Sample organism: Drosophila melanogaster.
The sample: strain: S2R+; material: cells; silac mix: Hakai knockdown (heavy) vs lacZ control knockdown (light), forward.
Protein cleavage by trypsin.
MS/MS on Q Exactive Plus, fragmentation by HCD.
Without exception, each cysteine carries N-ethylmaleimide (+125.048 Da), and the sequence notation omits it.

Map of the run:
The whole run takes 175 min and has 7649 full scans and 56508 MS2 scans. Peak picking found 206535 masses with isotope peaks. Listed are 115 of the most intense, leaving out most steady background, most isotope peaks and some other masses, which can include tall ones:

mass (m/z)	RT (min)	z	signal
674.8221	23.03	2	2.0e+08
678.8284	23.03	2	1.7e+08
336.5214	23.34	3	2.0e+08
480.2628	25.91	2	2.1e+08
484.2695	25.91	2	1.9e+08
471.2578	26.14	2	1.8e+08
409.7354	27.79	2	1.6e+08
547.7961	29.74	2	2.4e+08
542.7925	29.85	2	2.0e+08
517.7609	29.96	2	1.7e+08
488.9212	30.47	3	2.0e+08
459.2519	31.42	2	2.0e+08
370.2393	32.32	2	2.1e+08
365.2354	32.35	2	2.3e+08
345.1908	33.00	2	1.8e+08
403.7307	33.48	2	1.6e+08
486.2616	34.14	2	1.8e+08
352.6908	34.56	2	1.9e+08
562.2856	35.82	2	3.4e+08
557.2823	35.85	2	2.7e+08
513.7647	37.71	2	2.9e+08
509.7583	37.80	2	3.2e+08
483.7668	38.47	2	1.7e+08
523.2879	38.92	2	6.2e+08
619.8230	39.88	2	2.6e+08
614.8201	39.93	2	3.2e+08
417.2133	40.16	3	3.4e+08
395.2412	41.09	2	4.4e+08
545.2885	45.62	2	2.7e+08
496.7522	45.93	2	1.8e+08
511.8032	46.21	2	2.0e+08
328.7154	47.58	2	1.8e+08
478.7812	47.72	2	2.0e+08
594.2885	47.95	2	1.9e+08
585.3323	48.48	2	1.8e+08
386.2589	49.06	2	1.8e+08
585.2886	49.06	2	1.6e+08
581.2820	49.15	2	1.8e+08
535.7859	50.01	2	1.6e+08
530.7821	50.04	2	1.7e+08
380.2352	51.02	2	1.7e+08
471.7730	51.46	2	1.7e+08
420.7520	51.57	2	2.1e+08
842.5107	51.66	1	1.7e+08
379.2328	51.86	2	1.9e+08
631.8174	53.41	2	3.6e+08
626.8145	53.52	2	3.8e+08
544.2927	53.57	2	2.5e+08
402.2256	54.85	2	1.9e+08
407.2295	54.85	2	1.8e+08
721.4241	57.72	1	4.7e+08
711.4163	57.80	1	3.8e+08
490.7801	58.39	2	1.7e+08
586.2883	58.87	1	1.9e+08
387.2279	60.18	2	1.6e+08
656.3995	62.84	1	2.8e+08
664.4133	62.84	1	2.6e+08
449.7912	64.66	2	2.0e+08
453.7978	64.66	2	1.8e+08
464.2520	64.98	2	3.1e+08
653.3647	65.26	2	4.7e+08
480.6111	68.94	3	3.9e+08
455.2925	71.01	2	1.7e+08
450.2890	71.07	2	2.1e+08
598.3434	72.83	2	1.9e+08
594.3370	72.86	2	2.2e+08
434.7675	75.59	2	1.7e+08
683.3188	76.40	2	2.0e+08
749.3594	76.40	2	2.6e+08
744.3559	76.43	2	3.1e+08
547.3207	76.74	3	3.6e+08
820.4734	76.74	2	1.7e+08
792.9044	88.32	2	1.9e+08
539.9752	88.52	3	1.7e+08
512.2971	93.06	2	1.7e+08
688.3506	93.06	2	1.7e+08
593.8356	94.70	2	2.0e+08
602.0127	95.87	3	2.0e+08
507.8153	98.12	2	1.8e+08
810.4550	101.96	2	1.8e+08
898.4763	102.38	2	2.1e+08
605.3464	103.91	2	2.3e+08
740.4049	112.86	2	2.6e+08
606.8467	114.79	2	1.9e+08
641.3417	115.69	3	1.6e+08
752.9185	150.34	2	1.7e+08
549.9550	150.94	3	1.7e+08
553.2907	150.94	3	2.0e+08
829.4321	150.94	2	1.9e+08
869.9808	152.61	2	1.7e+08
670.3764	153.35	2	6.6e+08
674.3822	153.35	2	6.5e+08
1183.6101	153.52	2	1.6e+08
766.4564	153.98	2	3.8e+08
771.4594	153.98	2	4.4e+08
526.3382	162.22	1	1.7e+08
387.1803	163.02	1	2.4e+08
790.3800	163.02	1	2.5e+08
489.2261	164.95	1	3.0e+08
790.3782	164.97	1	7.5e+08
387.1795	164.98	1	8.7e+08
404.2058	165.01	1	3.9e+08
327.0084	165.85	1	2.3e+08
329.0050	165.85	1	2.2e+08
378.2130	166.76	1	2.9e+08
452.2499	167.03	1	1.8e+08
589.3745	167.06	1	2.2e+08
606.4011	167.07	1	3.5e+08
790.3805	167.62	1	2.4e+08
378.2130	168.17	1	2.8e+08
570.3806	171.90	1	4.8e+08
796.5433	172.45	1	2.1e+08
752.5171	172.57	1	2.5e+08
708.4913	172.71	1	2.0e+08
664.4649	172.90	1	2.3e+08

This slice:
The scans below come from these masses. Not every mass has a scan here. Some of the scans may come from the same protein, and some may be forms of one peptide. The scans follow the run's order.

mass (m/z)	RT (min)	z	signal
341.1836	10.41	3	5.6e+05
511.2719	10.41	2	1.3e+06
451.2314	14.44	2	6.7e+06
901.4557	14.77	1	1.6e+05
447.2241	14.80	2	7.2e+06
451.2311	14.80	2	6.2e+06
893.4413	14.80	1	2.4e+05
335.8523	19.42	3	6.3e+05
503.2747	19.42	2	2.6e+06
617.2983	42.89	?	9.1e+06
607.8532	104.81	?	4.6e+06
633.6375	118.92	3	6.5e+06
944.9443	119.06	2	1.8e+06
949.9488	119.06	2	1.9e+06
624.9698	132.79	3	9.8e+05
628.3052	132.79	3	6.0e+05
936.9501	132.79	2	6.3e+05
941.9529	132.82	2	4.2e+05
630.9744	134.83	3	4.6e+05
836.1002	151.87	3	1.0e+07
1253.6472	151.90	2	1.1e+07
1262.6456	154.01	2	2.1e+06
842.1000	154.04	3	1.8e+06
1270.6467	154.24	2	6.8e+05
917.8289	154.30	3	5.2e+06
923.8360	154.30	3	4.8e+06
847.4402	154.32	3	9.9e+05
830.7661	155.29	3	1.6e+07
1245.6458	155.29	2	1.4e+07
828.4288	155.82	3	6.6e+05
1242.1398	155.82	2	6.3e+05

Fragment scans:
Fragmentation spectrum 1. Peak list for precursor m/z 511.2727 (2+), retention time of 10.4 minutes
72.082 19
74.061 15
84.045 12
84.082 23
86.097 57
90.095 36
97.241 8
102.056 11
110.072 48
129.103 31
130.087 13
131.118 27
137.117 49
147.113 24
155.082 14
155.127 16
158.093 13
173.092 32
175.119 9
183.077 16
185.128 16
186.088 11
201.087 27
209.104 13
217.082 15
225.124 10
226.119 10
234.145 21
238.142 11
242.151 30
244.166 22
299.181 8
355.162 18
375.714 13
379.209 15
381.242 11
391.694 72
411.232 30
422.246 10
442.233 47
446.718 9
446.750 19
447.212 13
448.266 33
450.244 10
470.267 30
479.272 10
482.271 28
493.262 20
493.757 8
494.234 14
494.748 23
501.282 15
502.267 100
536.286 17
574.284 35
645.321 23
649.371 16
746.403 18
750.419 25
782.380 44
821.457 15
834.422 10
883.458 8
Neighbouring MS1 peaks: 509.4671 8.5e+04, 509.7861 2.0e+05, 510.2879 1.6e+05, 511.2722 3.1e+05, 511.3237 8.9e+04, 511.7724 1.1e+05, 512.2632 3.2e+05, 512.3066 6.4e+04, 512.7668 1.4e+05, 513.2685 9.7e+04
Peaks accounted for: {"y1": 147.11, "y3": 422.25, "y4": 536.29, "y5": 649.37, "y6": 750.42, "y6++": 375.71, "y7": 821.46, "y7++": 411.23, "y8++": 446.75, "b2": 201.09, "y1-H2O": 129.10, "y1-NH3": 130.09, "b2-H2O": 183.08, "b4-H2O": 355.16, "a1": 102.06, "a2": 173.09, "precursor-CH4SO++": 479.27, "precursor-H2O++": 502.27, "imm(T)": 74.06, "imm(E-H2O)": 84.05, "imm(K-NH3)": 84.08, "imm(L/I)": 86.10}
Sequences that fit:
1. EAATLNM(ox)KK [near certain, 99%]
Source protein: Serine/threonine-protein phosphatase PP2A 65 kDa regulatory subunit (Pp2A-29B, P36179)

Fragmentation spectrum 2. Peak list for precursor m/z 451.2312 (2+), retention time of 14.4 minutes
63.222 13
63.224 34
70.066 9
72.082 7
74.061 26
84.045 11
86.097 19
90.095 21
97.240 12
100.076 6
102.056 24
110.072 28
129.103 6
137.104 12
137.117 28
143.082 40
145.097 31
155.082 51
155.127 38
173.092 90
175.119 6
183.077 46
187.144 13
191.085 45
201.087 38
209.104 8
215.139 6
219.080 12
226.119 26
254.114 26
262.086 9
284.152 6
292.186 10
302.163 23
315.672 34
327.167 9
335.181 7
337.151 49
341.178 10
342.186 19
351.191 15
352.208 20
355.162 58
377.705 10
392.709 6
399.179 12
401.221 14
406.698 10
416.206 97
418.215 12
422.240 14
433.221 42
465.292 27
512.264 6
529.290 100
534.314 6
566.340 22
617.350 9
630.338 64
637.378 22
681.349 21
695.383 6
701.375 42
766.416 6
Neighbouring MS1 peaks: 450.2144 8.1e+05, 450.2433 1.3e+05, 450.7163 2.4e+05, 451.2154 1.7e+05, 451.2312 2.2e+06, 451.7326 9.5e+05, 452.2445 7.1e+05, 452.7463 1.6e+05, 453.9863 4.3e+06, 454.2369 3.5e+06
Compared with scan 1, the neutral mass is about 120.08 Da lighter. Shared peaks include that scan's b2. Moved by the same mass, divided by the ion's charge: scan 1's y3 to 302.16 (y2 here), y4 to 416.21 (y3 here), y5 to 529.29 (y4 here), y6 to 630.34 (y5 here), y6++ to 315.67 (y5++ here).
Peaks accounted for: {"y1": 155.13, "y2": 302.16, "y3": 416.21, "y4": 529.29, "y5": 630.34, "y5++": 315.67, "y6": 701.38, "y6++": 351.19, "b2": 201.09, "y1-H2O": 137.12, "y2-H2O": 284.15, "y3-CH4SO": 352.21, "y3-NH3": 399.18, "y4-CH4SO": 465.29, "y4-NH3": 512.26, "y5-CH4SO": 566.34, "y6-CH4SO": 637.38, "y6-H2O++": 342.19, "y7-H2O++": 377.71, "b2-H2O": 183.08, "b3-H2O": 254.11, "b4-H2O": 355.16, "a1": 102.06, "a2": 173.09, "int AA": 143.08, "int TL-CO": 187.14, "int TL": 215.14, "int NM(ox)": 262.09, "imm(T)": 74.06, "imm(E-H2O)": 84.05, "imm(L/I)": 86.10}
Sequences that fit:
1. EAATLNM(ox)K(+8) [near certain, 99%]
Source protein: Serine/threonine-protein phosphatase PP2A 65 kDa regulatory subunit (Pp2A-29B, P36179)

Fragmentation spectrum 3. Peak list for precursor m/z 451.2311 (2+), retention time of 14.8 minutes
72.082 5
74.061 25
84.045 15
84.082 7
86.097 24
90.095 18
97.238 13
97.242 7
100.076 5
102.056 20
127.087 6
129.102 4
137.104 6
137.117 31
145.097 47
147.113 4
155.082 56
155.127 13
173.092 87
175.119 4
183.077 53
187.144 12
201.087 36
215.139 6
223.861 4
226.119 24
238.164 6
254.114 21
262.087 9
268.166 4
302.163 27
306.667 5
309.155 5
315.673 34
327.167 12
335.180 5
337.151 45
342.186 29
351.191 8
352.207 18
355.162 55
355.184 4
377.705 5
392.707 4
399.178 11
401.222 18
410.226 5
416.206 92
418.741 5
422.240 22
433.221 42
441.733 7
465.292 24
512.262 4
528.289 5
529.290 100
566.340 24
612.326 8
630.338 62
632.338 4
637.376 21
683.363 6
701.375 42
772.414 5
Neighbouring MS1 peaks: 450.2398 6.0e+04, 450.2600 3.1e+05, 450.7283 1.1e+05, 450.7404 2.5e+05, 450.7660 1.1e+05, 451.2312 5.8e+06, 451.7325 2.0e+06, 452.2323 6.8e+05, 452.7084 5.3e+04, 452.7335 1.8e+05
Same precursor as scan 2 and at about the same time. The peaks in common include that scan's y1, y2, y3, y4, y5, y5++, y6 and y6++.
Peaks accounted for: {"y1": 155.13, "y2": 302.16, "y3": 416.21, "y4": 529.29, "y5": 630.34, "y5++": 315.67, "y6": 701.38, "y6++": 351.19, "y7": 772.41, "b2": 201.09, "y1-H2O": 137.12, "y2-CH4SO": 238.16, "y3-CH4SO": 352.21, "y3-NH3": 399.18, "y4-CH4SO": 465.29, "y4-NH3": 512.26, "y5-CH4SO": 566.34, "y5-H2O": 612.33, "y5-H2O++": 306.67, "y6-CH4SO": 637.38, "y6-H2O": 683.36, "y6-H2O++": 342.19, "y7-H2O++": 377.71, "b2-H2O": 183.08, "b3-H2O": 254.11, "b4-H2O": 355.16, "a1": 102.06, "a2": 173.09, "int TL-CO": 187.14, "int TL": 215.14, "int NM(ox)": 262.09, "imm(T)": 74.06, "imm(E-H2O)": 84.05, "imm(L/I)": 86.10}
Sequences that fit:
1. EAATLNM(ox)K(+8) [near certain, 99%]
Source protein: Serine/threonine-protein phosphatase PP2A 65 kDa regulatory subunit (Pp2A-29B, P36179)

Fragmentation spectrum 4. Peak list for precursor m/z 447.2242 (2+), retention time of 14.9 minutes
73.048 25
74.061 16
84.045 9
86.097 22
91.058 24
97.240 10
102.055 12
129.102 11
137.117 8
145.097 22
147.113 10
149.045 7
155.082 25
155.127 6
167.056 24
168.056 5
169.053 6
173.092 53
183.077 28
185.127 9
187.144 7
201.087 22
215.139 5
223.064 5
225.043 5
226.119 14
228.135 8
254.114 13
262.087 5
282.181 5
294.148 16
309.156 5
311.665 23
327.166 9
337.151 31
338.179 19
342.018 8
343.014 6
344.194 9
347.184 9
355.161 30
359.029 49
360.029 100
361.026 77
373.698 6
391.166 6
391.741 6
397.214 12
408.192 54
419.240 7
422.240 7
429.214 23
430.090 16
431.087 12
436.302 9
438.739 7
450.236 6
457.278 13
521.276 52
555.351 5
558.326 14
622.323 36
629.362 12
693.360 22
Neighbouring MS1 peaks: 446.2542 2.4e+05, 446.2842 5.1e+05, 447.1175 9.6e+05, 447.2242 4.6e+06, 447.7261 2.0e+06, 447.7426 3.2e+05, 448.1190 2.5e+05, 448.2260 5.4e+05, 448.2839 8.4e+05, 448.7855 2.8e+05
Compared with scan 3, this peptide measures about 8.01 Da lighter. Recurring here: that scan's b2. Moved by the same mass: that scan's y1 to 147.11, y2 to 294.15, y3 to 408.19, y4 to 521.28, y5 to 622.32.
Peaks accounted for: {"y1": 147.11, "y2": 294.15, "y3": 408.19, "y4": 521.28, "y5": 622.32, "y5++": 311.67, "y6": 693.36, "y6++": 347.18, "b2": 201.09, "y1-H2O": 129.10, "y3-CH4SO": 344.19, "y3-NH3": 391.17, "y4-CH4SO": 457.28, "y5-CH4SO": 558.33, "y6-CH4SO": 629.36, "y6-H2O++": 338.18, "y7-H2O++": 373.70, "b2-H2O": 183.08, "b3-H2O": 254.11, "b4-H2O": 355.16, "a1": 102.06, "a2": 173.09, "imm(T)": 74.06, "imm(E-H2O)": 84.05, "imm(L/I)": 86.10}
Sequences that fit:
1. EAATLNM(ox)K [near certain, 99%]
Source protein: Serine/threonine-protein phosphatase PP2A 65 kDa regulatory subunit (Pp2A-29B, P36179)

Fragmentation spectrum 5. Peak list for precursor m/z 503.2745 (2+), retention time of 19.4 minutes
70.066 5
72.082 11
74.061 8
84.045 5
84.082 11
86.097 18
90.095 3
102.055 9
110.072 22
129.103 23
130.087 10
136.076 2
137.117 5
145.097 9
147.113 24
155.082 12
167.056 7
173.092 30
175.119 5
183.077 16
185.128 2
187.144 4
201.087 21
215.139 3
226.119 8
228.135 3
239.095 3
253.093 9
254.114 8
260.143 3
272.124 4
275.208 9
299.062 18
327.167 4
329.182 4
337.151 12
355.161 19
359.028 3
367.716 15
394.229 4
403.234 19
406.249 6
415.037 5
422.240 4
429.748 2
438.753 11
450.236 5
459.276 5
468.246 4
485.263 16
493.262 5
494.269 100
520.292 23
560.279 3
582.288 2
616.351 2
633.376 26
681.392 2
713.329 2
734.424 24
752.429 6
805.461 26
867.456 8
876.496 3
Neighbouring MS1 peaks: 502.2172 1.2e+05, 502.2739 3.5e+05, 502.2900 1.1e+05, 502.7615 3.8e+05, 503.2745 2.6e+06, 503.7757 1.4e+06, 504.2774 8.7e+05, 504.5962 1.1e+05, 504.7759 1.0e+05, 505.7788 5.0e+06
Compared with scan 1, the neutral mass is about 16.00 Da lighter. The peaks in common include that scan's b2 and y1. Moved by the same mass, divided by the ion's charge: that scan's y3 to 406.25, y4 to 520.29, y5 to 633.38, y6 to 734.42, y6++ to 367.72.
Peaks accounted for: {"y1": 147.11, "y2": 275.21, "y3": 406.25, "y4": 520.29, "y5": 633.38, "y6": 734.42, "y6++": 367.72, "y7": 805.46, "y7++": 403.23, "y8": 876.50, "y8++": 438.75, "b2": 201.09, "b3": 272.12, "y1-H2O": 129.10, "y1-NH3": 130.09, "y5-NH3": 616.35, "y7-H2O++": 394.23, "y8-H2O++": 429.75, "b2-H2O": 183.08, "b3-H2O": 254.11, "b4-H2O": 355.16, "b5-H2O": 468.25, "b6-H2O": 582.29, "b7-H2O": 713.33, "a1": 102.06, "a2": 173.09, "precursor-H2O++": 494.27, "int TL-CO": 187.14, "int TL": 215.14, "int LN": 228.14, "int MK": 260.14, "int TLN": 329.18, "imm(T)": 74.06, "imm(E-H2O)": 84.05, "imm(K-NH3)": 84.08, "imm(L/I)": 86.10}
Sequences that fit:
1. EAATLNMKK [near certain, 99%]
Source protein: Serine/threonine-protein phosphatase PP2A 65 kDa regulatory subunit (Pp2A-29B, P36179)

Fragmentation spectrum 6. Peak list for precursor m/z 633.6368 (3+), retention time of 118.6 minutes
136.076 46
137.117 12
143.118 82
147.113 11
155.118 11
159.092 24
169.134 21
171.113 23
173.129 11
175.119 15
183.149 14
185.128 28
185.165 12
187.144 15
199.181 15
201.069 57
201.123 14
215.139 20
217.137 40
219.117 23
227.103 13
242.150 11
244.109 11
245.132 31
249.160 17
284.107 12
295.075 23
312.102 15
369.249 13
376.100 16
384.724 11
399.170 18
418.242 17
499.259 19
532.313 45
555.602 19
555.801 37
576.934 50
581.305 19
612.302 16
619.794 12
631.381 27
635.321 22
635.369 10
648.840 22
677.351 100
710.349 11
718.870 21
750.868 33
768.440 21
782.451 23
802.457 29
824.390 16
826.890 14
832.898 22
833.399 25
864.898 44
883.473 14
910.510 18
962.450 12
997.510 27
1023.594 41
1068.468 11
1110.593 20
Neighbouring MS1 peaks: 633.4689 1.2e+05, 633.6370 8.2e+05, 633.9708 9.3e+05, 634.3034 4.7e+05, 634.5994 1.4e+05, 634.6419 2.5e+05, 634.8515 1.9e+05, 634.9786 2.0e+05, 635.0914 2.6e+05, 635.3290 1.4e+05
Peaks accounted for: {"y1": 185.13, "y3": 369.25, "y4": 532.31, "y5": 631.38, "y6": 768.44, "y6++": 384.72, "y7": 883.47, "y8": 997.51, "y8++": 499.26, "y9": 1110.59, "y9++": 555.80, "y10++": 648.84, "y11++": 677.35, "y12++": 750.87, "y13++": 864.90, "y13+++": 576.93, "b2": 171.11, "b3": 399.17, "y12-CH4SO++": 718.87, "y13-CH4SO++": 832.90, "a2": 143.12, "precursor-CH4SO+++": 612.30, "int GW": 244.11, "int CM(ox)": 376.10, "imm(Y)": 136.08, "imm(W)": 159.09, "y13-CH4SO++ isotope": 833.40}
Sequences that fit:
1. GLCM(ox)GWLNDHVYAIR(+10) [near certain, 99%]
Source protein: Serine/threonine-protein phosphatase PP2A 65 kDa regulatory subunit (Pp2A-29B, P36179)

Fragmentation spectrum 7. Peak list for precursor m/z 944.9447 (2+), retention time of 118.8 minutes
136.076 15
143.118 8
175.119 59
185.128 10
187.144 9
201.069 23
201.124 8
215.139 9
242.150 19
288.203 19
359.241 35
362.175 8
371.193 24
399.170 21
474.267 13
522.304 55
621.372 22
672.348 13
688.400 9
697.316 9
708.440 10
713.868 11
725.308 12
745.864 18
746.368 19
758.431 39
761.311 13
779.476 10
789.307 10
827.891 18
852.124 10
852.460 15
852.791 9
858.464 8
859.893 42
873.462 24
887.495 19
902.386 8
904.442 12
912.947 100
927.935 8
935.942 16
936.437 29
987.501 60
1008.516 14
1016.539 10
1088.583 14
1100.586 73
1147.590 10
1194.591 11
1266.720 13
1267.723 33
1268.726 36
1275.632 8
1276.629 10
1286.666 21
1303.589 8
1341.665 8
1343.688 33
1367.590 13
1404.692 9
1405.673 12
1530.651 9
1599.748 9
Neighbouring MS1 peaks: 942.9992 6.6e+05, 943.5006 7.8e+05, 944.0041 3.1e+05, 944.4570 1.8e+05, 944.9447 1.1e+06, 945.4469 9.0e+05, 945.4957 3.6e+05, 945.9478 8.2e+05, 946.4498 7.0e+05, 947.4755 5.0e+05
Relative to scan 6, the neutral mass is about 10.01 Da lighter. Recurring here: scan 6's b3. Shifted by that mass: scan 6's y1 to 175.12, y3 to 359.24, y4 to 522.30, y5 to 621.37, y6 to 758.43.
Peaks accounted for: {"y1": 175.12, "y2": 288.20, "y3": 359.24, "y4": 522.30, "y5": 621.37, "y6": 758.43, "y7": 873.46, "y8": 987.50, "y9": 1100.59, "y10": 1286.67, "y11": 1343.69, "y11++": 672.35, "y12++": 745.86, "y13++": 859.89, "b3": 399.17, "b6": 789.31, "b7": 902.39, "b11": 1367.59, "b12": 1530.65, "y12-CH4SO++": 713.87, "y13-CH4SO++": 827.89, "b6-CH4SO": 725.31, "b11-CH4SO": 1303.59, "a2": 143.12, "a6": 761.31, "precursor-CH4SO++": 912.95, "precursor-H2O++": 935.94, "precursor-NH3++": 936.44, "int AI": 185.13, "imm(Y)": 136.08, "y12++ isotope": 746.37}
Sequences that fit:
1. GLCM(ox)GWLNDHVYAIR [near certain, 99%]
Source protein: Serine/threonine-protein phosphatase PP2A 65 kDa regulatory subunit (Pp2A-29B, P36179)

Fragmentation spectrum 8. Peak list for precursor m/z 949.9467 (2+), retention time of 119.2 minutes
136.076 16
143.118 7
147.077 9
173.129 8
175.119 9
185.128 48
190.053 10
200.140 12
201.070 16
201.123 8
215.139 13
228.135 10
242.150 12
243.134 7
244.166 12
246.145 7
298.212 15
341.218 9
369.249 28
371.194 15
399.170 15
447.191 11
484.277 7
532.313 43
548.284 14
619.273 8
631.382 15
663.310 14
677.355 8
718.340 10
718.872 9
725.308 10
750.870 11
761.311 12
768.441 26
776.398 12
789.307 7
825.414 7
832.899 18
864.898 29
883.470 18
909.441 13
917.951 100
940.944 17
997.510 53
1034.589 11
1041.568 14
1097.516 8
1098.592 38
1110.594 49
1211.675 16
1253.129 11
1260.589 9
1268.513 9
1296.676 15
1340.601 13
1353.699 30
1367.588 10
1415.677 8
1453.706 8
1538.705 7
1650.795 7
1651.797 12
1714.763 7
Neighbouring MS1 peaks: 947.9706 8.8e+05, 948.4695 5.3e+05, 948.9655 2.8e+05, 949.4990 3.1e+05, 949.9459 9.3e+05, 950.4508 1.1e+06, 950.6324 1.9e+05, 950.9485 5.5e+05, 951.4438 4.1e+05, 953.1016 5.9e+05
Same neutral mass as scan 6, in a different charge state. Recurring here: scan 6's y5, y6, y7, y8, y9, y11++, y12++ and y13++.
Peaks accounted for: {"y1": 185.13, "y2": 298.21, "y3": 369.25, "y4": 532.31, "y5": 631.38, "y6": 768.44, "y7": 883.47, "y8": 997.51, "y9": 1110.59, "y10": 1296.68, "y11": 1353.70, "y11++": 677.36, "y12++": 750.87, "y13++": 864.90, "b3": 399.17, "b6": 789.31, "b10": 1268.51, "b11": 1367.59, "b14": 1714.76, "y12-CH4SO++": 718.87, "y13-CH4SO++": 832.90, "b6-CH4SO": 725.31, "a2": 143.12, "a6": 761.31, "precursor-CH4SO++": 917.95, "precursor-H2O++": 940.94, "int LN-CO": 200.14, "int LN": 228.14, "imm(Y)": 136.08}
Sequences that fit:
1. GLCM(ox)GWLNDHVYAIR(+10) [very likely, 90%]
Source protein: Serine/threonine-protein phosphatase PP2A 65 kDa regulatory subunit (Pp2A-29B, P36179)

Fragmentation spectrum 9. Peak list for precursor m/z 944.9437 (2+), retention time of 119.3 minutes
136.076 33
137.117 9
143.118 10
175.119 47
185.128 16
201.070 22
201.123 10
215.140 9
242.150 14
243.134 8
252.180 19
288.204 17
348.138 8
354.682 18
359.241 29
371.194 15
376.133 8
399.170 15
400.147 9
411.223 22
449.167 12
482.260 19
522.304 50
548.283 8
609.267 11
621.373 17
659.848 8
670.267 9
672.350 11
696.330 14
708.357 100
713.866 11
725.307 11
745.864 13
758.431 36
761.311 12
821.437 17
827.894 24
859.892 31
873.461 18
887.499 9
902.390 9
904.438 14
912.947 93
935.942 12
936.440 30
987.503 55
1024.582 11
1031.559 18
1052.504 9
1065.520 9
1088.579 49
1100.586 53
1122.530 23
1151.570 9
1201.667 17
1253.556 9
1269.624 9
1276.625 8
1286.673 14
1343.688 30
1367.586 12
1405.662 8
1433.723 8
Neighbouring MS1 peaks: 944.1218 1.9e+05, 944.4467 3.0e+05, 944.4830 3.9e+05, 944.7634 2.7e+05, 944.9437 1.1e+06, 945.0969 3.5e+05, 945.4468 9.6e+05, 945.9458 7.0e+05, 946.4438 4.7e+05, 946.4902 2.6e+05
The same precursor as scan 7 and at about the same time. Shared peaks include that scan's y7, y8, y9, y10, y11, y11++, y12++ and y13++.
Peaks accounted for: {"y1": 175.12, "y2": 288.20, "y3": 359.24, "y4": 522.30, "y5": 621.37, "y6": 758.43, "y7": 873.46, "y8": 987.50, "y9": 1100.59, "y10": 1286.67, "y11": 1343.69, "y11++": 672.35, "y12++": 745.86, "y13++": 859.89, "b3": 399.17, "b7": 902.39, "b11": 1367.59, "y12-CH4SO++": 713.87, "y13-CH4SO++": 827.89, "b6-CH4SO": 725.31, "a2": 143.12, "precursor-CH4SO++": 912.95, "precursor-H2O++": 935.94, "precursor-NH3++": 936.44, "int AI": 185.13, "imm(Y)": 136.08}
Sequences that fit:
1. GLCM(ox)GWLNDHVYAIR [near certain, 99%]
Source protein: Serine/threonine-protein phosphatase PP2A 65 kDa regulatory subunit (Pp2A-29B, P36179)

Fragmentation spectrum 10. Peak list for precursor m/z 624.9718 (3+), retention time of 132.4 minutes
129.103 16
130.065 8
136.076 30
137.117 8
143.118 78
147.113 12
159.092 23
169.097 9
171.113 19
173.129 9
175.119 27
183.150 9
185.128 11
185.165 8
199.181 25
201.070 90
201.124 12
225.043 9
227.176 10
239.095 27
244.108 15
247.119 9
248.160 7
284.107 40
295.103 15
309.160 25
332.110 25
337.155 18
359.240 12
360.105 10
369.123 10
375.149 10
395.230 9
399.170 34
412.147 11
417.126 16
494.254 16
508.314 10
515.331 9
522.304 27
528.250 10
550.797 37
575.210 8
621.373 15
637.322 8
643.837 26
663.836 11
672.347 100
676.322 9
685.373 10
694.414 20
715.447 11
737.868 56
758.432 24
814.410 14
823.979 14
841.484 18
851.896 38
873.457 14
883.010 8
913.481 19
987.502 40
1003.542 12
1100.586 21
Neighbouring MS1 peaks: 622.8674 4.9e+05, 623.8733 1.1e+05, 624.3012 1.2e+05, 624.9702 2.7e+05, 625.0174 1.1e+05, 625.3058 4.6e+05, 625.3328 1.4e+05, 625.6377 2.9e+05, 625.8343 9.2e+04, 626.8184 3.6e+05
Against scan 9, this peptide measures about 15.98 Da lighter. Shared peaks include scan 9's y3, y4, y5, y6, y7, y8, y9 and y11++. Shifted by that mass, divided by the ion's charge: that scan's y12++ to 737.87, y13++ to 851.90.
Peaks accounted for: {"y1": 175.12, "y3": 359.24, "y4": 522.30, "y5": 621.37, "y6": 758.43, "y7": 873.46, "y8": 987.50, "y8++": 494.25, "y9": 1100.59, "y9++": 550.80, "y10++": 643.84, "y11++": 672.35, "y12++": 737.87, "y13++": 851.90, "b2": 171.11, "b3": 399.17, "y11-NH3++": 663.84, "a2": 143.12, "int AI": 185.13, "int GW": 244.11, "int CM-CO": 332.11, "int CM": 360.11, "int MGW": 375.15, "int CMG": 417.13, "imm(Y)": 136.08, "imm(W)": 159.09}
Sequences that fit:
1. GLCMGWLNDHVYAIR [near certain, 99%]
Source protein: Serine/threonine-protein phosphatase PP2A 65 kDa regulatory subunit (Pp2A-29B, P36179)

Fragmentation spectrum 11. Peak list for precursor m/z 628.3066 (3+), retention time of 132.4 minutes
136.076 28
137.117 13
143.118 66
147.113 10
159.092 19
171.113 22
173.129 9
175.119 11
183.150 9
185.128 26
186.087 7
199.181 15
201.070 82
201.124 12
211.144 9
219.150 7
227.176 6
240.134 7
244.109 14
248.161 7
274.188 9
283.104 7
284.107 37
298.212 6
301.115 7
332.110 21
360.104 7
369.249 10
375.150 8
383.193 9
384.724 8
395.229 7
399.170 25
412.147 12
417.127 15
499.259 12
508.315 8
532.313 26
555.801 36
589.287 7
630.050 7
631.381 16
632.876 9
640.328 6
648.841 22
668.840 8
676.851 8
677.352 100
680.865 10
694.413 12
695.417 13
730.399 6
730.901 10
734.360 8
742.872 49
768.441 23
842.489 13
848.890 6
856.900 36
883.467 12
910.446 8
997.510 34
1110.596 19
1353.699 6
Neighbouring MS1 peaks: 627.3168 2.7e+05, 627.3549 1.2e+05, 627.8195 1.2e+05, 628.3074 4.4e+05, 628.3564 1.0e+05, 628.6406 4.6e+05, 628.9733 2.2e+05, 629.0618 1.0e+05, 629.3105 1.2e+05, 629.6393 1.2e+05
Relative to scan 10, this peptide measures about 10.00 Da heavier. The peaks in common include that scan's b2 and b3. Shifted by that mass: scan 10's y1 to 185.13, y3 to 369.25, y4 to 532.31, y5 to 631.38, y6 to 768.44.
Peaks accounted for: {"y1": 185.13, "y2": 298.21, "y3": 369.25, "y4": 532.31, "y5": 631.38, "y6": 768.44, "y6++": 384.72, "y7": 883.47, "y8": 997.51, "y8++": 499.26, "y9": 1110.60, "y9++": 555.80, "y10++": 648.84, "y11": 1353.70, "y11++": 677.35, "y12++": 742.87, "y13++": 856.90, "b2": 171.11, "b3": 399.17, "y10-NH3++": 640.33, "y11-NH3++": 668.84, "y12-NH3++": 734.36, "a2": 143.12, "int GW": 244.11, "int CM-CO": 332.11, "int CM": 360.10, "int MGW": 375.15, "int CMG": 417.13, "imm(Y)": 136.08, "imm(W)": 159.09}
Sequences that fit:
1. GLCMGWLNDHVYAIR(+10) [near certain, 99%]
Source protein: Serine/threonine-protein phosphatase PP2A 65 kDa regulatory subunit (Pp2A-29B, P36179)

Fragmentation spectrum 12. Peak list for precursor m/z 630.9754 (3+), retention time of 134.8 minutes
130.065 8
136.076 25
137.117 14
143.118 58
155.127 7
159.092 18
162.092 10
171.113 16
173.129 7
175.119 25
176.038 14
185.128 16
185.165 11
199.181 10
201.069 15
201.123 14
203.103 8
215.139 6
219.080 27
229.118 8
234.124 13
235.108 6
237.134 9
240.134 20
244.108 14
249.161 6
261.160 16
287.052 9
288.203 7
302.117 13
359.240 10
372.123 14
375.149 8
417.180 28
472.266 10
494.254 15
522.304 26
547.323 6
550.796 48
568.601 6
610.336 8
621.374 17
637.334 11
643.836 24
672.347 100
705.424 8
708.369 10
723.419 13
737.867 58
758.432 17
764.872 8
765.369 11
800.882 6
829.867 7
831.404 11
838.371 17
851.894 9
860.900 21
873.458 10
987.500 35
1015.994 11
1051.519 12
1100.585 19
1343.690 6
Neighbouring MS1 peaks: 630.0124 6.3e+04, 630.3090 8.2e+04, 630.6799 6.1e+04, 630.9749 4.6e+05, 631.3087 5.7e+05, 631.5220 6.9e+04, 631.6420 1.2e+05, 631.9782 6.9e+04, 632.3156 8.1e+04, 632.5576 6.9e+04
Peaks accounted for: {"y1": 175.12, "y2": 288.20, "y3": 359.24, "y4": 522.30, "y5": 621.37, "y6": 758.43, "y7": 873.46, "y8": 987.50, "y8++": 494.25, "y9": 1100.59, "y9++": 550.80, "y10++": 643.84, "y11": 1343.69, "y11++": 672.35, "b2": 171.11, "a2": 143.12, "int AI": 185.13, "int YA": 235.11, "int HV": 237.13, "int GW": 244.11, "imm(Y)": 136.08, "imm(W)": 159.09}
Sequences that fit:
1. GLCM(ox)GWLNDHVYAIR as its M+2 isotope [very likely, 90%]
Source protein: Serine/threonine-protein phosphatase PP2A 65 kDa regulatory subunit (Pp2A-29B, P36179)

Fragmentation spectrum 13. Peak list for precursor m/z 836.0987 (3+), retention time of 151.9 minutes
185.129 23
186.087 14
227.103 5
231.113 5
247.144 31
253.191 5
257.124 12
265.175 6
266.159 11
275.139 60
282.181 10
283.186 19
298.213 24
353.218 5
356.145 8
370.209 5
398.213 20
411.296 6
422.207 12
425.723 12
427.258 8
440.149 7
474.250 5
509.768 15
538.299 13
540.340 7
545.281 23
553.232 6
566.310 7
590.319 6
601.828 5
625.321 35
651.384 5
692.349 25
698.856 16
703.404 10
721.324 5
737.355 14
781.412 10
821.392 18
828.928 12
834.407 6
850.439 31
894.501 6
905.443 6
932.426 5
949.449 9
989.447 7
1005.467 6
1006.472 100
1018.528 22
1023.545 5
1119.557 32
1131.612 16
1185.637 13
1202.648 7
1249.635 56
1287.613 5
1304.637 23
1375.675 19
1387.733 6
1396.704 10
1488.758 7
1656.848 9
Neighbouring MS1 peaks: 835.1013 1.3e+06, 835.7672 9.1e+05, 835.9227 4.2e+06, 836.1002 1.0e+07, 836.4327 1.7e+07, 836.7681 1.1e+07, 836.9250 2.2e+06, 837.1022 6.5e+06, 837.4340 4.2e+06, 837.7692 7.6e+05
Peaks accounted for: {"y2": 283.19, "y3": 398.21, "y4": 545.28, "y5": 692.35, "y6": 821.39, "y7": 949.45, "y8": 1006.47, "y9": 1119.56, "y11": 1304.64, "y12": 1375.68, "y13": 1488.76, "y15": 1656.85, "y15++": 828.93, "b2": 185.13, "b3": 298.21, "b4": 411.30, "b5": 540.34, "b6": 703.40, "b7": 850.44, "b9": 1018.53, "b10": 1131.61, "b11": 1202.65, "b13": 1387.73, "y2-H2O": 265.18, "y2-NH3": 266.16, "y7-NH3": 932.43, "y8-NH3": 989.45, "y11-NH3": 1287.61, "int GQ": 186.09, "int AGQ": 257.12, "int PAL": 282.18, "int PALA": 353.22, "int LAGQ": 370.21, "int AIIE": 427.26, "int EYM(ox)": 440.15, "int PALAGQ": 538.30, "int IEYM(ox)": 553.23}
Sequences that fit:
1. LAIIEYM(ox)PALAGQLGQEFFDQK(+8) [near certain, 99%]
Source protein: Serine/threonine-protein phosphatase PP2A 65 kDa regulatory subunit (Pp2A-29B, P36179)

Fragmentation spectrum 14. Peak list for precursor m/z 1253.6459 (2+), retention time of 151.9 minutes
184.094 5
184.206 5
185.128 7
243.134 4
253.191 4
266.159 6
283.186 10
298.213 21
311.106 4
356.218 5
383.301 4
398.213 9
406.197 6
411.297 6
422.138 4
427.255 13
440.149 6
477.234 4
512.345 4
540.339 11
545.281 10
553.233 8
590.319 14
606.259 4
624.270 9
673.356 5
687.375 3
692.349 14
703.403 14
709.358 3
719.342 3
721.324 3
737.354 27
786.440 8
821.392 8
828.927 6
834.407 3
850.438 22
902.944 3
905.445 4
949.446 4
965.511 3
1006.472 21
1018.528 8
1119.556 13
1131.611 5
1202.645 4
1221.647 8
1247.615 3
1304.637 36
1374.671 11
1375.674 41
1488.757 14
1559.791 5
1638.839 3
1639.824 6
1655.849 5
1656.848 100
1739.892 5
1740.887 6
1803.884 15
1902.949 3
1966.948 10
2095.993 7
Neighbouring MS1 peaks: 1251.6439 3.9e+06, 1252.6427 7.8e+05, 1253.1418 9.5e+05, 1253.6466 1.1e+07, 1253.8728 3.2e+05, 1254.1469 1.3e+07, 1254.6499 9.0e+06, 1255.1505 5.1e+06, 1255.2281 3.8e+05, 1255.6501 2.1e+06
The same neutral mass as scan 13, at another charge and at about the same time. The peaks in common include that scan's y7, y8, y9, y11, y12, y13, y15 and y15++.
Peaks accounted for: {"y2": 283.19, "y3": 398.21, "y4": 545.28, "y5": 692.35, "y6": 821.39, "y7": 949.45, "y8": 1006.47, "y9": 1119.56, "y10": 1247.62, "y11": 1304.64, "y12": 1375.67, "y13": 1488.76, "y14": 1559.79, "y15": 1656.85, "y15++": 828.93, "y16": 1803.88, "y17": 1966.95, "y18": 2095.99, "b2": 185.13, "b3": 298.21, "b4": 411.30, "b5": 540.34, "b6": 703.40, "b7": 850.44, "b9": 1018.53, "b10": 1131.61, "b11": 1202.65, "y2-NH3": 266.16, "y15-H2O": 1638.84, "y15-NH3": 1639.82, "y16-CH4SO": 1739.89, "y17-CH4SO": 1902.95, "b7-CH4SO": 786.44, "a4": 383.30, "a5": 512.35, "precursor-CH4SO++": 1221.65, "int IE": 243.13, "int YM(ox)": 311.11, "int IIE": 356.22, "int IEY": 406.20, "int EYM(ox)-H2O": 422.14, "int AIIE": 427.26, "int EYM(ox)": 440.15, "int IEYM(ox)": 553.23, "y16-CH4SO isotope": 1740.89}
Sequences that fit:
1. LAIIEYM(ox)PALAGQLGQEFFDQK(+8) [near certain, 99%]
Source protein: Serine/threonine-protein phosphatase PP2A 65 kDa regulatory subunit (Pp2A-29B, P36179)

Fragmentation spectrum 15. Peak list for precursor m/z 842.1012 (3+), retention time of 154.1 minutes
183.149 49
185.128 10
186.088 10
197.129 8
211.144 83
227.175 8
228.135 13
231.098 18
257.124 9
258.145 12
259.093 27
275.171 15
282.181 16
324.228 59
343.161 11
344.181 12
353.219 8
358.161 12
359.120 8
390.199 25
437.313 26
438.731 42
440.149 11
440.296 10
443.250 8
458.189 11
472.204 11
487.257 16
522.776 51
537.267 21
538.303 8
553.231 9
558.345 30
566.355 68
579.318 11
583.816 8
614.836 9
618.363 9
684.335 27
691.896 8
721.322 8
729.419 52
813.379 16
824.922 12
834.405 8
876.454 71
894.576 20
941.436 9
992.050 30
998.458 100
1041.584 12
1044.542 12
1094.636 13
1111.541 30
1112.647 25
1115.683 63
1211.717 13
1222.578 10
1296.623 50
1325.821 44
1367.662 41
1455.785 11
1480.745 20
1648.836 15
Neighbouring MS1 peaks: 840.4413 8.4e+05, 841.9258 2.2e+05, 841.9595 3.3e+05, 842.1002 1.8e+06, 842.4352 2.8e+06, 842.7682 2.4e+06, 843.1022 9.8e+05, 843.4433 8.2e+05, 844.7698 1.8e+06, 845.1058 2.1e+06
Peaks accounted for: {"y2": 275.17, "y3": 390.20, "y4": 537.27, "y5": 684.34, "y6": 813.38, "y7": 941.44, "y8": 998.46, "y9": 1111.54, "y11": 1296.62, "y12": 1367.66, "y13": 1480.75, "y15": 1648.84, "y15++": 824.92, "b2": 211.14, "b3": 324.23, "b4": 437.31, "b5": 566.36, "b6": 729.42, "b7": 876.45, "b9": 1044.54, "y2-NH3": 258.15, "y10-NH3": 1222.58, "a2": 183.15, "int AI": 185.13, "int GQ": 186.09, "int II": 227.18, "int AGQ": 257.12, "int PAL": 282.18, "int PALA": 353.22, "int EYM(ox)": 440.15, "int PALAGQ": 538.30, "int IEYM(ox)": 553.23}
Sequences that fit:
1. (+26)-LAIIEYM(ox)PALAGQLGQEFFDQK [very likely, 85%]
Source protein: Serine/threonine-protein phosphatase PP2A 65 kDa regulatory subunit (Pp2A-29B, P36179)

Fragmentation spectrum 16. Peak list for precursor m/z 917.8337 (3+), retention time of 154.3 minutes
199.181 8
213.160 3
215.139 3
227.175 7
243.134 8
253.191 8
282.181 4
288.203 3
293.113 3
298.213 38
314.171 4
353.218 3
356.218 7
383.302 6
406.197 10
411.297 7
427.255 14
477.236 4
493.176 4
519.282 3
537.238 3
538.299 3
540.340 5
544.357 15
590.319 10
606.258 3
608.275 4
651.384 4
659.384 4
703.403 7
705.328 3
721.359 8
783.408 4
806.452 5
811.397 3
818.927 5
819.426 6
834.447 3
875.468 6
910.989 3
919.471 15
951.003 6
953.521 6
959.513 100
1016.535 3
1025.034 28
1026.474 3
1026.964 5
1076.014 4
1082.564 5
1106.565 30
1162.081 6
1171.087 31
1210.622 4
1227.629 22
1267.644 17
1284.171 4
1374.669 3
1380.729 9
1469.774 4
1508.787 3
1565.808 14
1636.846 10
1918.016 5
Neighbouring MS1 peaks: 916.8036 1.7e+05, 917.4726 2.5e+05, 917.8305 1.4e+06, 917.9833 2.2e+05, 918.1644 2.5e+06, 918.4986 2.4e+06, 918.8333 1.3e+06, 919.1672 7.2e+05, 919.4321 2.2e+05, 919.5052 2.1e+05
Relative to scan 14, the neutral mass is about 245.20 Da heavier. Recurring here: that scan's b3, b4, b5 and b6.
Peaks accounted for: {"y2": 288.20, "y4": 544.36, "y5": 659.38, "y6": 806.45, "y7": 953.52, "y8": 1082.56, "y9": 1210.62, "y10": 1267.64, "y11": 1380.73, "y12": 1508.79, "y13": 1565.81, "y13++": 783.41, "y14": 1636.85, "y14++": 818.93, "y15++": 875.47, "y16++": 910.99, "y17": 1918.02, "y17++": 959.51, "y18++": 1025.03, "y19++": 1106.57, "y20++": 1171.09, "y21++": 1227.63, "y22++": 1284.17, "b3": 298.21, "b4": 411.30, "b5": 540.34, "b6": 703.40, "b7": 834.45, "y17-NH3++": 951.00, "y20-H2O++": 1162.08, "a4": 383.30, "int II-CO": 199.18, "int IE-CO": 215.14, "int II": 227.18, "int IE": 243.13, "int PAL": 282.18, "int EY": 293.11, "int PALA": 353.22, "int IIE": 356.22, "int IEY": 406.20, "int AIIE": 427.26, "int IIEY": 519.28, "int IEYM": 537.24, "int PALAGQ": 538.30, "y14++ isotope": 819.43}
Sequences that fit:
1. LAIIEYMPALAGQLGQEFFDQKLR [very likely, 90%]
Source protein: Serine/threonine-protein phosphatase PP2A 65 kDa regulatory subunit (Pp2A-29B, P36179)

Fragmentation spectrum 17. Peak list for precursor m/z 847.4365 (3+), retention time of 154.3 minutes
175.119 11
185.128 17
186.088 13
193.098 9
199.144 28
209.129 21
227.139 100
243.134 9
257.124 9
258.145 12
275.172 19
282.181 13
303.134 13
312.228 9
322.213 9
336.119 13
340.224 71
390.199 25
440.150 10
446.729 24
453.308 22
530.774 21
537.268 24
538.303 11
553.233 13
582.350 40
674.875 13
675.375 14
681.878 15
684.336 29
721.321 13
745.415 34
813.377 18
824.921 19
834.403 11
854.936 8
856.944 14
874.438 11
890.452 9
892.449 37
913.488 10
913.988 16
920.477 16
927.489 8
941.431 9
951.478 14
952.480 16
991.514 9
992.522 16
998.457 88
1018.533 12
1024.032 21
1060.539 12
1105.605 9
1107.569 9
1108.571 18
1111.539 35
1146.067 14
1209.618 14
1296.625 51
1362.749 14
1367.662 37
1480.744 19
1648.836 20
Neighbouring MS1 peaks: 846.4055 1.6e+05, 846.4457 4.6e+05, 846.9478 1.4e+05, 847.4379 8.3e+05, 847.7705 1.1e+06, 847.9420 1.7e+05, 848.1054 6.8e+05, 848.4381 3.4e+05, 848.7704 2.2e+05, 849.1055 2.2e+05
Compared with scan 15, the neutral mass is about 16.01 Da heavier. Recurring here: that scan's y7, y8, y9, y11, y12, y13, y15 and y15++. Shifted by that mass: scan 15's b4 to 453.31, b5 to 582.35, b6 to 745.42, b7 to 892.45, b9 to 1060.54.
Peaks accounted for: {"y2": 275.17, "y3": 390.20, "y4": 537.27, "y5": 684.34, "y6": 813.38, "y7": 941.43, "y8": 998.46, "y9": 1111.54, "y11": 1296.63, "y12": 1367.66, "y13": 1480.74, "y15": 1648.84, "y15++": 824.92, "b2": 227.14, "b3": 340.22, "b4": 453.31, "b5": 582.35, "b6": 745.42, "b7": 892.45, "b9": 1060.54, "y2-NH3": 258.15, "b2-H2O": 209.13, "b3-H2O": 322.21, "b7-H2O": 874.44, "a2": 199.14, "a3": 312.23, "int AI": 185.13, "int GQ": 186.09, "int IE": 243.13, "int AGQ": 257.12, "int PAL": 282.18, "int EYM(ox)": 440.15, "int PALAGQ": 538.30, "int IEYM(ox)": 553.23}
Sequences that fit:
1. (ac)-LAIIEYM(ox)PALAGQLGQEFFDQK [very likely, 85%]
Source protein: Serine/threonine-protein phosphatase PP2A 65 kDa regulatory subunit (Pp2A-29B, P36179)

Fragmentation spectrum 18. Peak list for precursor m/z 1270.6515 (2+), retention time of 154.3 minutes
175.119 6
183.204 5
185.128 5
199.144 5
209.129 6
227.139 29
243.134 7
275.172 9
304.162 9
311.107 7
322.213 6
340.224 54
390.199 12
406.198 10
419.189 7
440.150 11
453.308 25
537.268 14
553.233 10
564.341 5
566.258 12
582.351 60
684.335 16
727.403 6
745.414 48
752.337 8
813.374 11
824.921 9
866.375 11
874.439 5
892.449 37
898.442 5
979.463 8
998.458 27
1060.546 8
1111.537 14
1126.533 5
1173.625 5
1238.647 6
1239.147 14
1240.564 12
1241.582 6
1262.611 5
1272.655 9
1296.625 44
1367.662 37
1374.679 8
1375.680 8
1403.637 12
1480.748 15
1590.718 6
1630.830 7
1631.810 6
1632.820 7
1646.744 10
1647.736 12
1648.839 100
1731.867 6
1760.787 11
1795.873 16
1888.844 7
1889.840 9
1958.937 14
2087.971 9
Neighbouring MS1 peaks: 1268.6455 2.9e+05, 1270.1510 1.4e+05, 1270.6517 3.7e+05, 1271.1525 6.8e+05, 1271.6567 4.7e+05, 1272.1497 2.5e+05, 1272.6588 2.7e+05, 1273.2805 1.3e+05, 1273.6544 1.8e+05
Same neutral mass as scan 17, in a different charge state and at about the same time. The peaks in common include that scan's y6, y8, y9, y11, y12, y13, y15 and y15++.
Peaks accounted for: {"y2": 275.17, "y3": 390.20, "y4": 537.27, "y5": 684.34, "y6": 813.37, "y8": 998.46, "y9": 1111.54, "y11": 1296.63, "y12": 1367.66, "y13": 1480.75, "y15": 1648.84, "y15++": 824.92, "y16": 1795.87, "y16++": 898.44, "y17": 1958.94, "y18": 2087.97, "b2": 227.14, "b3": 340.22, "b4": 453.31, "b5": 582.35, "b6": 745.41, "b7": 892.45, "b9": 1060.55, "b10": 1173.63, "y15-H2O": 1630.83, "y15-NH3": 1631.81, "y16-CH4SO": 1731.87, "b2-H2O": 209.13, "b3-H2O": 322.21, "b5-H2O": 564.34, "b6-H2O": 727.40, "b7-H2O": 874.44, "a2": 199.14, "precursor-CH4SO++": 1238.65, "int AI": 185.13, "int IE": 243.13, "int YM(ox)": 311.11, "int IEY": 406.20, "int EYM(ox)": 440.15, "int IEYM(ox)": 553.23, "precursor-CH4SO++ isotope": 1239.15, "y15-NH3 isotope": 1632.82}
Sequences that fit:
1. (ac)-LAIIEYM(ox)PALAGQLGQEFFDQK [very likely, 85%]
Source protein: Serine/threonine-protein phosphatase PP2A 65 kDa regulatory subunit (Pp2A-29B, P36179)

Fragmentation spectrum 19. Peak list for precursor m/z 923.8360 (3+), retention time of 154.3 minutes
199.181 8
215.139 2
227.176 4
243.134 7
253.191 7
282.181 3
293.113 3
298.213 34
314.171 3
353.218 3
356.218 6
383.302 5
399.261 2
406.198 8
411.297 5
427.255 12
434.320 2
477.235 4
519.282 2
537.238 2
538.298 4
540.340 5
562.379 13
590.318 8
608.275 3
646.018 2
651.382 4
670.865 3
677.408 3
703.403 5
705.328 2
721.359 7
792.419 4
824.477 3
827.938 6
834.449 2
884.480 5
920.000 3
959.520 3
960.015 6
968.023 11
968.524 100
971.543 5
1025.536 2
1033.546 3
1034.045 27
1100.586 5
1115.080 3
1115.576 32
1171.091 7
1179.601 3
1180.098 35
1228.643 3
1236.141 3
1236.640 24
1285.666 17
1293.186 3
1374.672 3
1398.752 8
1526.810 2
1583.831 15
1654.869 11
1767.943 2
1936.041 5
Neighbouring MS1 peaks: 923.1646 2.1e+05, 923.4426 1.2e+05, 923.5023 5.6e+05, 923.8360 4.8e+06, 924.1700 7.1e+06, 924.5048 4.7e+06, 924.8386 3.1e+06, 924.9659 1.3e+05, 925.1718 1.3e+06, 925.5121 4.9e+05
Against scan 16, this peptide measures about 18.01 Da heavier. The peaks in common include scan 16's b3, b4, b5, b6 and b7. Moved by the same mass: that scan's y5 to 677.41, y6 to 824.48, y7 to 971.54, y8 to 1100.59, y9 to 1228.64.
Peaks accounted for: {"y3": 434.32, "y4": 562.38, "y5": 677.41, "y6": 824.48, "y7": 971.54, "y8": 1100.59, "y9": 1228.64, "y10": 1285.67, "y11": 1398.75, "y12": 1526.81, "y13": 1583.83, "y13++": 792.42, "y14": 1654.87, "y14++": 827.94, "y15": 1767.94, "y15++": 884.48, "y16++": 920.00, "y17": 1936.04, "y17++": 968.52, "y18++": 1034.05, "y19++": 1115.58, "y20++": 1180.10, "b3": 298.21, "b4": 411.30, "b5": 540.34, "b6": 703.40, "b7": 834.45, "b22++": 1236.64, "b23++": 1293.19, "y17-H2O++": 959.52, "y17-NH3++": 960.02, "y18-NH3++": 1025.54, "y20-H2O++": 1171.09, "a4": 383.30, "int II-CO": 199.18, "int IE-CO": 215.14, "int II": 227.18, "int IE": 243.13, "int PAL": 282.18, "int EY": 293.11, "int PALA": 353.22, "int IIE": 356.22, "int IEY": 406.20, "int AIIE": 427.26, "int IIEY": 519.28, "int IEYM": 537.24, "int PALAGQ": 538.30}
Sequences that fit:
1. LAIIEYMPALAGQLGQEFFDQK(+8)LR(+10) [near certain, 99%]
Source protein: Serine/threonine-protein phosphatase PP2A 65 kDa regulatory subunit (Pp2A-29B, P36179)

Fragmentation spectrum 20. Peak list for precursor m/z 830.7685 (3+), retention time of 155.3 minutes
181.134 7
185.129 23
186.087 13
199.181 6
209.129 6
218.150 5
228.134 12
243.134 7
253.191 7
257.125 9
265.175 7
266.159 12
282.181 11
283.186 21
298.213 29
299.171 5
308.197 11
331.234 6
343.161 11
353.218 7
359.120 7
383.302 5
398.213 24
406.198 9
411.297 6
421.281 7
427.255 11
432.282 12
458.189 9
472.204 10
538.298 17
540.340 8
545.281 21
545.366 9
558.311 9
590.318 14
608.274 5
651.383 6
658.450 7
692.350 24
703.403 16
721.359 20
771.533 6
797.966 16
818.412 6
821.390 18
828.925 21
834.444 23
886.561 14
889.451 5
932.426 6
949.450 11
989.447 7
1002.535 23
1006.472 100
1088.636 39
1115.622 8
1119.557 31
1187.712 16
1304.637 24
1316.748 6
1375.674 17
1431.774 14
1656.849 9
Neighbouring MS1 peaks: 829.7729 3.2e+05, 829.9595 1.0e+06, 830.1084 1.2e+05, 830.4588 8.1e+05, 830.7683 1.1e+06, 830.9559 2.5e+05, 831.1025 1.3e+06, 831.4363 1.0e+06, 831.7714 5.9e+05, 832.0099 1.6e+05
Relative to scan 13, the neutral mass is about 15.99 Da lighter. The peaks in common include scan 13's y6, y7, y8, y9, y11, y12, y15 and y15++. Moved by the same mass: scan 13's b7 to 834.44, b9 to 1002.54, b10 to 1115.62.
Peaks accounted for: {"y2": 283.19, "y3": 398.21, "y4": 545.28, "y5": 692.35, "y6": 821.39, "y7": 949.45, "y8": 1006.47, "y9": 1119.56, "y11": 1304.64, "y12": 1375.67, "y15": 1656.85, "y15++": 828.93, "b2": 185.13, "b3": 298.21, "b4": 411.30, "b5": 540.34, "b6": 703.40, "b7": 834.44, "b9": 1002.54, "b10": 1115.62, "y2-H2O": 265.18, "y2-NH3": 266.16, "y7-NH3": 932.43, "y8-NH3": 989.45, "a4": 383.30, "int GQ": 186.09, "int IE": 243.13, "int AGQ": 257.13, "int PAL": 282.18, "int GQL": 299.17, "int PALA": 353.22, "int IEY": 406.20, "int AIIE": 427.26, "int PALAGQ": 538.30}
Sequences that fit:
1. LAIIEYMPALAGQLGQEFFDQK(+8) [near certain, 99%]
Source protein: Serine/threonine-protein phosphatase PP2A 65 kDa regulatory subunit (Pp2A-29B, P36179)

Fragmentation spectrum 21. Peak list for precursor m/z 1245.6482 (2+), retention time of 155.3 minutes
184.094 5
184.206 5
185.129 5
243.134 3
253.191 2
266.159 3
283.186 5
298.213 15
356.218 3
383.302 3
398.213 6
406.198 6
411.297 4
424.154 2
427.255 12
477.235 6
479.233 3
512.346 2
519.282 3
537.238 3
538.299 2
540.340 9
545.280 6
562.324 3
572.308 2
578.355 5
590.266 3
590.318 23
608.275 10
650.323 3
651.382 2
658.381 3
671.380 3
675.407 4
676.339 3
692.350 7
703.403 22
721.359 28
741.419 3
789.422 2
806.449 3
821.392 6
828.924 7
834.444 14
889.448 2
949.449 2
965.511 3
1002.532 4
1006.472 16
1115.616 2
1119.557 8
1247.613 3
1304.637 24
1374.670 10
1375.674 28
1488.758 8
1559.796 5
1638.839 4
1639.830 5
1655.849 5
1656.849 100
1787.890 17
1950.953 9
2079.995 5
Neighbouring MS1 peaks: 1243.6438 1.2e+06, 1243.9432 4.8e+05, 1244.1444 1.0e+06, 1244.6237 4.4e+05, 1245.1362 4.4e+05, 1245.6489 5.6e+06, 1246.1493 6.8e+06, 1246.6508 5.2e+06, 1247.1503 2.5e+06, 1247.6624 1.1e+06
Same neutral mass as scan 20, at another charge and at about the same time. Shared peaks include scan 20's y6, y7, y8, y9, y11, y12, y15 and y15++.
Peaks accounted for: {"y2": 283.19, "y3": 398.21, "y4": 545.28, "y5": 692.35, "y6": 821.39, "y7": 949.45, "y8": 1006.47, "y9": 1119.56, "y10": 1247.61, "y11": 1304.64, "y12": 1375.67, "y13": 1488.76, "y14": 1559.80, "y15": 1656.85, "y15++": 828.92, "y16": 1787.89, "y17": 1950.95, "y18": 2080.00, "b2": 185.13, "b3": 298.21, "b4": 411.30, "b5": 540.34, "b6": 703.40, "b7": 834.44, "b9": 1002.53, "b10": 1115.62, "y2-NH3": 266.16, "y15-H2O": 1638.84, "y15-NH3": 1639.83, "a4": 383.30, "a5": 512.35, "a6": 675.41, "a7": 806.45, "int IE": 243.13, "int IIE": 356.22, "int IEY": 406.20, "int EYM": 424.15, "int AIIE": 427.26, "int IIEY": 519.28, "int IEYM": 537.24, "int PALAGQ": 538.30}
Sequences that fit:
1. LAIIEYMPALAGQLGQEFFDQK(+8) [near certain, 99%]
Source protein: Serine/threonine-protein phosphatase PP2A 65 kDa regulatory subunit (Pp2A-29B, P36179)

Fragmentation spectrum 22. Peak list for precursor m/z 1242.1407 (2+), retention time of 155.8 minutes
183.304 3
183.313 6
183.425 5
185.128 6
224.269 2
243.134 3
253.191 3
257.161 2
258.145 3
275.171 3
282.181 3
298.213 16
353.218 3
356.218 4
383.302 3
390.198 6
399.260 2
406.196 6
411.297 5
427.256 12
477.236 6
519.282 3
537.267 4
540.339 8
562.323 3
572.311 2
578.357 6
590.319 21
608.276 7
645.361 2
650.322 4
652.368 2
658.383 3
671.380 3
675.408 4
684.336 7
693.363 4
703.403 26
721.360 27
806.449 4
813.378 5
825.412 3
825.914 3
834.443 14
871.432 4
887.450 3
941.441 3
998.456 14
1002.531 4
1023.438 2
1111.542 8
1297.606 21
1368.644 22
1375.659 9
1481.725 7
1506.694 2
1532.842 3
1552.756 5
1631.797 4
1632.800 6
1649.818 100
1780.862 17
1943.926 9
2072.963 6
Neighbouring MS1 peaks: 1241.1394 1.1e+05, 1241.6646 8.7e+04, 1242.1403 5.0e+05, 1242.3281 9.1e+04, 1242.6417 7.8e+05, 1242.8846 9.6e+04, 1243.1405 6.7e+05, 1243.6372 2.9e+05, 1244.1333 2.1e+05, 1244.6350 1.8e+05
Relative to scan 21, this peptide measures about 7.02 Da lighter. The peaks in common include scan 21's b2, b3, b4, b5, b6, b7 and b9. Moved by the same mass: that scan's y11 to 1297.61, y12 to 1368.64, y13 to 1481.73, y14 to 1552.76, y15 to 1649.82.
Peaks accounted for: {"y2": 275.17, "y3": 390.20, "y4": 537.27, "y5": 684.34, "y6": 813.38, "y7": 941.44, "y8": 998.46, "y9": 1111.54, "y11": 1297.61, "y12": 1368.64, "y13": 1481.73, "y14": 1552.76, "y15": 1649.82, "y15++": 825.41, "y16": 1780.86, "y17": 1943.93, "y18": 2072.96, "b2": 185.13, "b3": 298.21, "b4": 411.30, "b5": 540.34, "b6": 703.40, "b7": 834.44, "b9": 1002.53, "y2-H2O": 257.16, "y2-NH3": 258.15, "y15-H2O": 1631.80, "y15-NH3": 1632.80, "a4": 383.30, "a6": 675.41, "a7": 806.45, "int IE": 243.13, "int PAL": 282.18, "int PALA": 353.22, "int IIE": 356.22, "int IEY": 406.20, "int AIIE": 427.26, "int IIEY": 519.28, "y15++ isotope": 825.91}
Sequences that fit:
1. LAIIEYMPALAGQ(deam)LGQEFFDQK [very likely, 90%]
Source protein: Serine/threonine-protein phosphatase PP2A 65 kDa regulatory subunit (Pp2A-29B, P36179)

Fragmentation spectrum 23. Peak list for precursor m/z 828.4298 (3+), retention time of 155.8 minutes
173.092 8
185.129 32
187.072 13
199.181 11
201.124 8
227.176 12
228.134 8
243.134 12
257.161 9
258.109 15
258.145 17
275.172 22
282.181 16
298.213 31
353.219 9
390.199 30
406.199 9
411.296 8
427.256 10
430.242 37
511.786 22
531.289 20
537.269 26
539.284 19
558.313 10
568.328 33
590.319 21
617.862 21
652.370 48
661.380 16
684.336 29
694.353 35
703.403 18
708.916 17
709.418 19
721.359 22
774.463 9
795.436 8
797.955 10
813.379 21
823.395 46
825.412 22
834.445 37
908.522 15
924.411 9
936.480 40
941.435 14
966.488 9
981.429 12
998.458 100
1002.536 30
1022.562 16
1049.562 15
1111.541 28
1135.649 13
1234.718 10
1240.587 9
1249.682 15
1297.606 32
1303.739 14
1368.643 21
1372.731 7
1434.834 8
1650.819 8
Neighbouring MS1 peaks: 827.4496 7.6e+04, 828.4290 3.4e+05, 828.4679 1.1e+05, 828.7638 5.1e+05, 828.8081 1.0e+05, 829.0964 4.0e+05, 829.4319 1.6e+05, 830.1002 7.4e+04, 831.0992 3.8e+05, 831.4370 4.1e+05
The same neutral mass as scan 22, in a different charge state and at about the same time. Shared peaks include scan 22's y5, y6, y7, y8, y9, y11, y12 and y15++.
Peaks accounted for: {"y2": 275.17, "y3": 390.20, "y4": 537.27, "y5": 684.34, "y6": 813.38, "y7": 941.44, "y8": 998.46, "y9": 1111.54, "y10": 1240.59, "y11": 1297.61, "y12": 1368.64, "y15++": 825.41, "b2": 185.13, "b3": 298.21, "b4": 411.30, "b6": 703.40, "b7": 834.45, "b9": 1002.54, "b13": 1372.73, "y2-H2O": 257.16, "y2-NH3": 258.15, "y7-NH3": 924.41, "y8-NH3": 981.43, "int GQ(deam)": 187.07, "int II-CO": 199.18, "int II": 227.18, "int IE": 243.13, "int QE": 258.11, "int PAL": 282.18, "int PALA": 353.22, "int IEY": 406.20, "int AIIE": 427.26, "int PALAGQ(deam)": 539.28}
Sequences that fit:
1. LAIIEYMPALAGQ(deam)LGQEFFDQK [very likely, 90%]
Source protein: Serine/threonine-protein phosphatase PP2A 65 kDa regulatory subunit (Pp2A-29B, P36179)

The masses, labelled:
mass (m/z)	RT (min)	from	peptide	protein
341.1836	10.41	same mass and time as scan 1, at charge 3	EAATLNM(ox)KK	Pp2A-29B
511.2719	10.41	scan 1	EAATLNM(ox)KK	Pp2A-29B
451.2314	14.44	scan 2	EAATLNM(ox)K(+8)	Pp2A-29B
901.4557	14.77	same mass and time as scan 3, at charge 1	EAATLNM(ox)K(+8)	Pp2A-29B
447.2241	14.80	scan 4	EAATLNM(ox)K	Pp2A-29B
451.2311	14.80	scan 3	EAATLNM(ox)K(+8)	Pp2A-29B
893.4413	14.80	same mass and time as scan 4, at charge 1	EAATLNM(ox)K	Pp2A-29B
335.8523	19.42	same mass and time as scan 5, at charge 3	EAATLNMKK	Pp2A-29B
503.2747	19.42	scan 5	EAATLNMKK	Pp2A-29B
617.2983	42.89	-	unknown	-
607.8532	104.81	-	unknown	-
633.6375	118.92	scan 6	GLCM(ox)GWLNDHVYAIR(+10)	Pp2A-29B
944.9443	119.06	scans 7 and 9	GLCM(ox)GWLNDHVYAIR	Pp2A-29B
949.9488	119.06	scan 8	GLCM(ox)GWLNDHVYAIR(+10)	Pp2A-29B
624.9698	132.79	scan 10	GLCMGWLNDHVYAIR	Pp2A-29B
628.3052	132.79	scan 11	GLCMGWLNDHVYAIR(+10)	Pp2A-29B
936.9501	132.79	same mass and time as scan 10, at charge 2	GLCMGWLNDHVYAIR	Pp2A-29B
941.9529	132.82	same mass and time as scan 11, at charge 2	GLCMGWLNDHVYAIR(+10)	Pp2A-29B
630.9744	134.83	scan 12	GLCM(ox)GWLNDHVYAIR as its M+2 isotope	Pp2A-29B
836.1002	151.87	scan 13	LAIIEYM(ox)PALAGQLGQEFFDQK(+8)	Pp2A-29B
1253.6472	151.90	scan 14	LAIIEYM(ox)PALAGQLGQEFFDQK(+8)	Pp2A-29B
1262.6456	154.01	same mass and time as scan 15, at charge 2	(+26)-LAIIEYM(ox)PALAGQLGQEFFDQK	Pp2A-29B
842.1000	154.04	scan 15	(+26)-LAIIEYM(ox)PALAGQLGQEFFDQK	Pp2A-29B
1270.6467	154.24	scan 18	(ac)-LAIIEYM(ox)PALAGQLGQEFFDQK	Pp2A-29B
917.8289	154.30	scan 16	LAIIEYMPALAGQLGQEFFDQKLR	Pp2A-29B
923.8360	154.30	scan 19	LAIIEYMPALAGQLGQEFFDQK(+8)LR(+10)	Pp2A-29B
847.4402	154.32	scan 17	(ac)-LAIIEYM(ox)PALAGQLGQEFFDQK	Pp2A-29B
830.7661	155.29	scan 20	LAIIEYMPALAGQLGQEFFDQK(+8)	Pp2A-29B
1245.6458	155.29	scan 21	LAIIEYMPALAGQLGQEFFDQK(+8)	Pp2A-29B
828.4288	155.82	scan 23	LAIIEYMPALAGQ(deam)LGQEFFDQK	Pp2A-29B
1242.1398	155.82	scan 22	LAIIEYMPALAGQ(deam)LGQEFFDQK	Pp2A-29B

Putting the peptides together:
- Scans 1, 2, 3, 4, 5, 6, 7, 8, 9, 10, 11, 12, 13, 14, 15, 16, 17, 18, 19, 20, 21, 22 and 23: 5 peptides of Serine/threonine-protein phosphatase PP2A 65 kDa regulatory subunit (Pp2A-29B, P36179). These scans cover residues 423-470 of its 591 residues.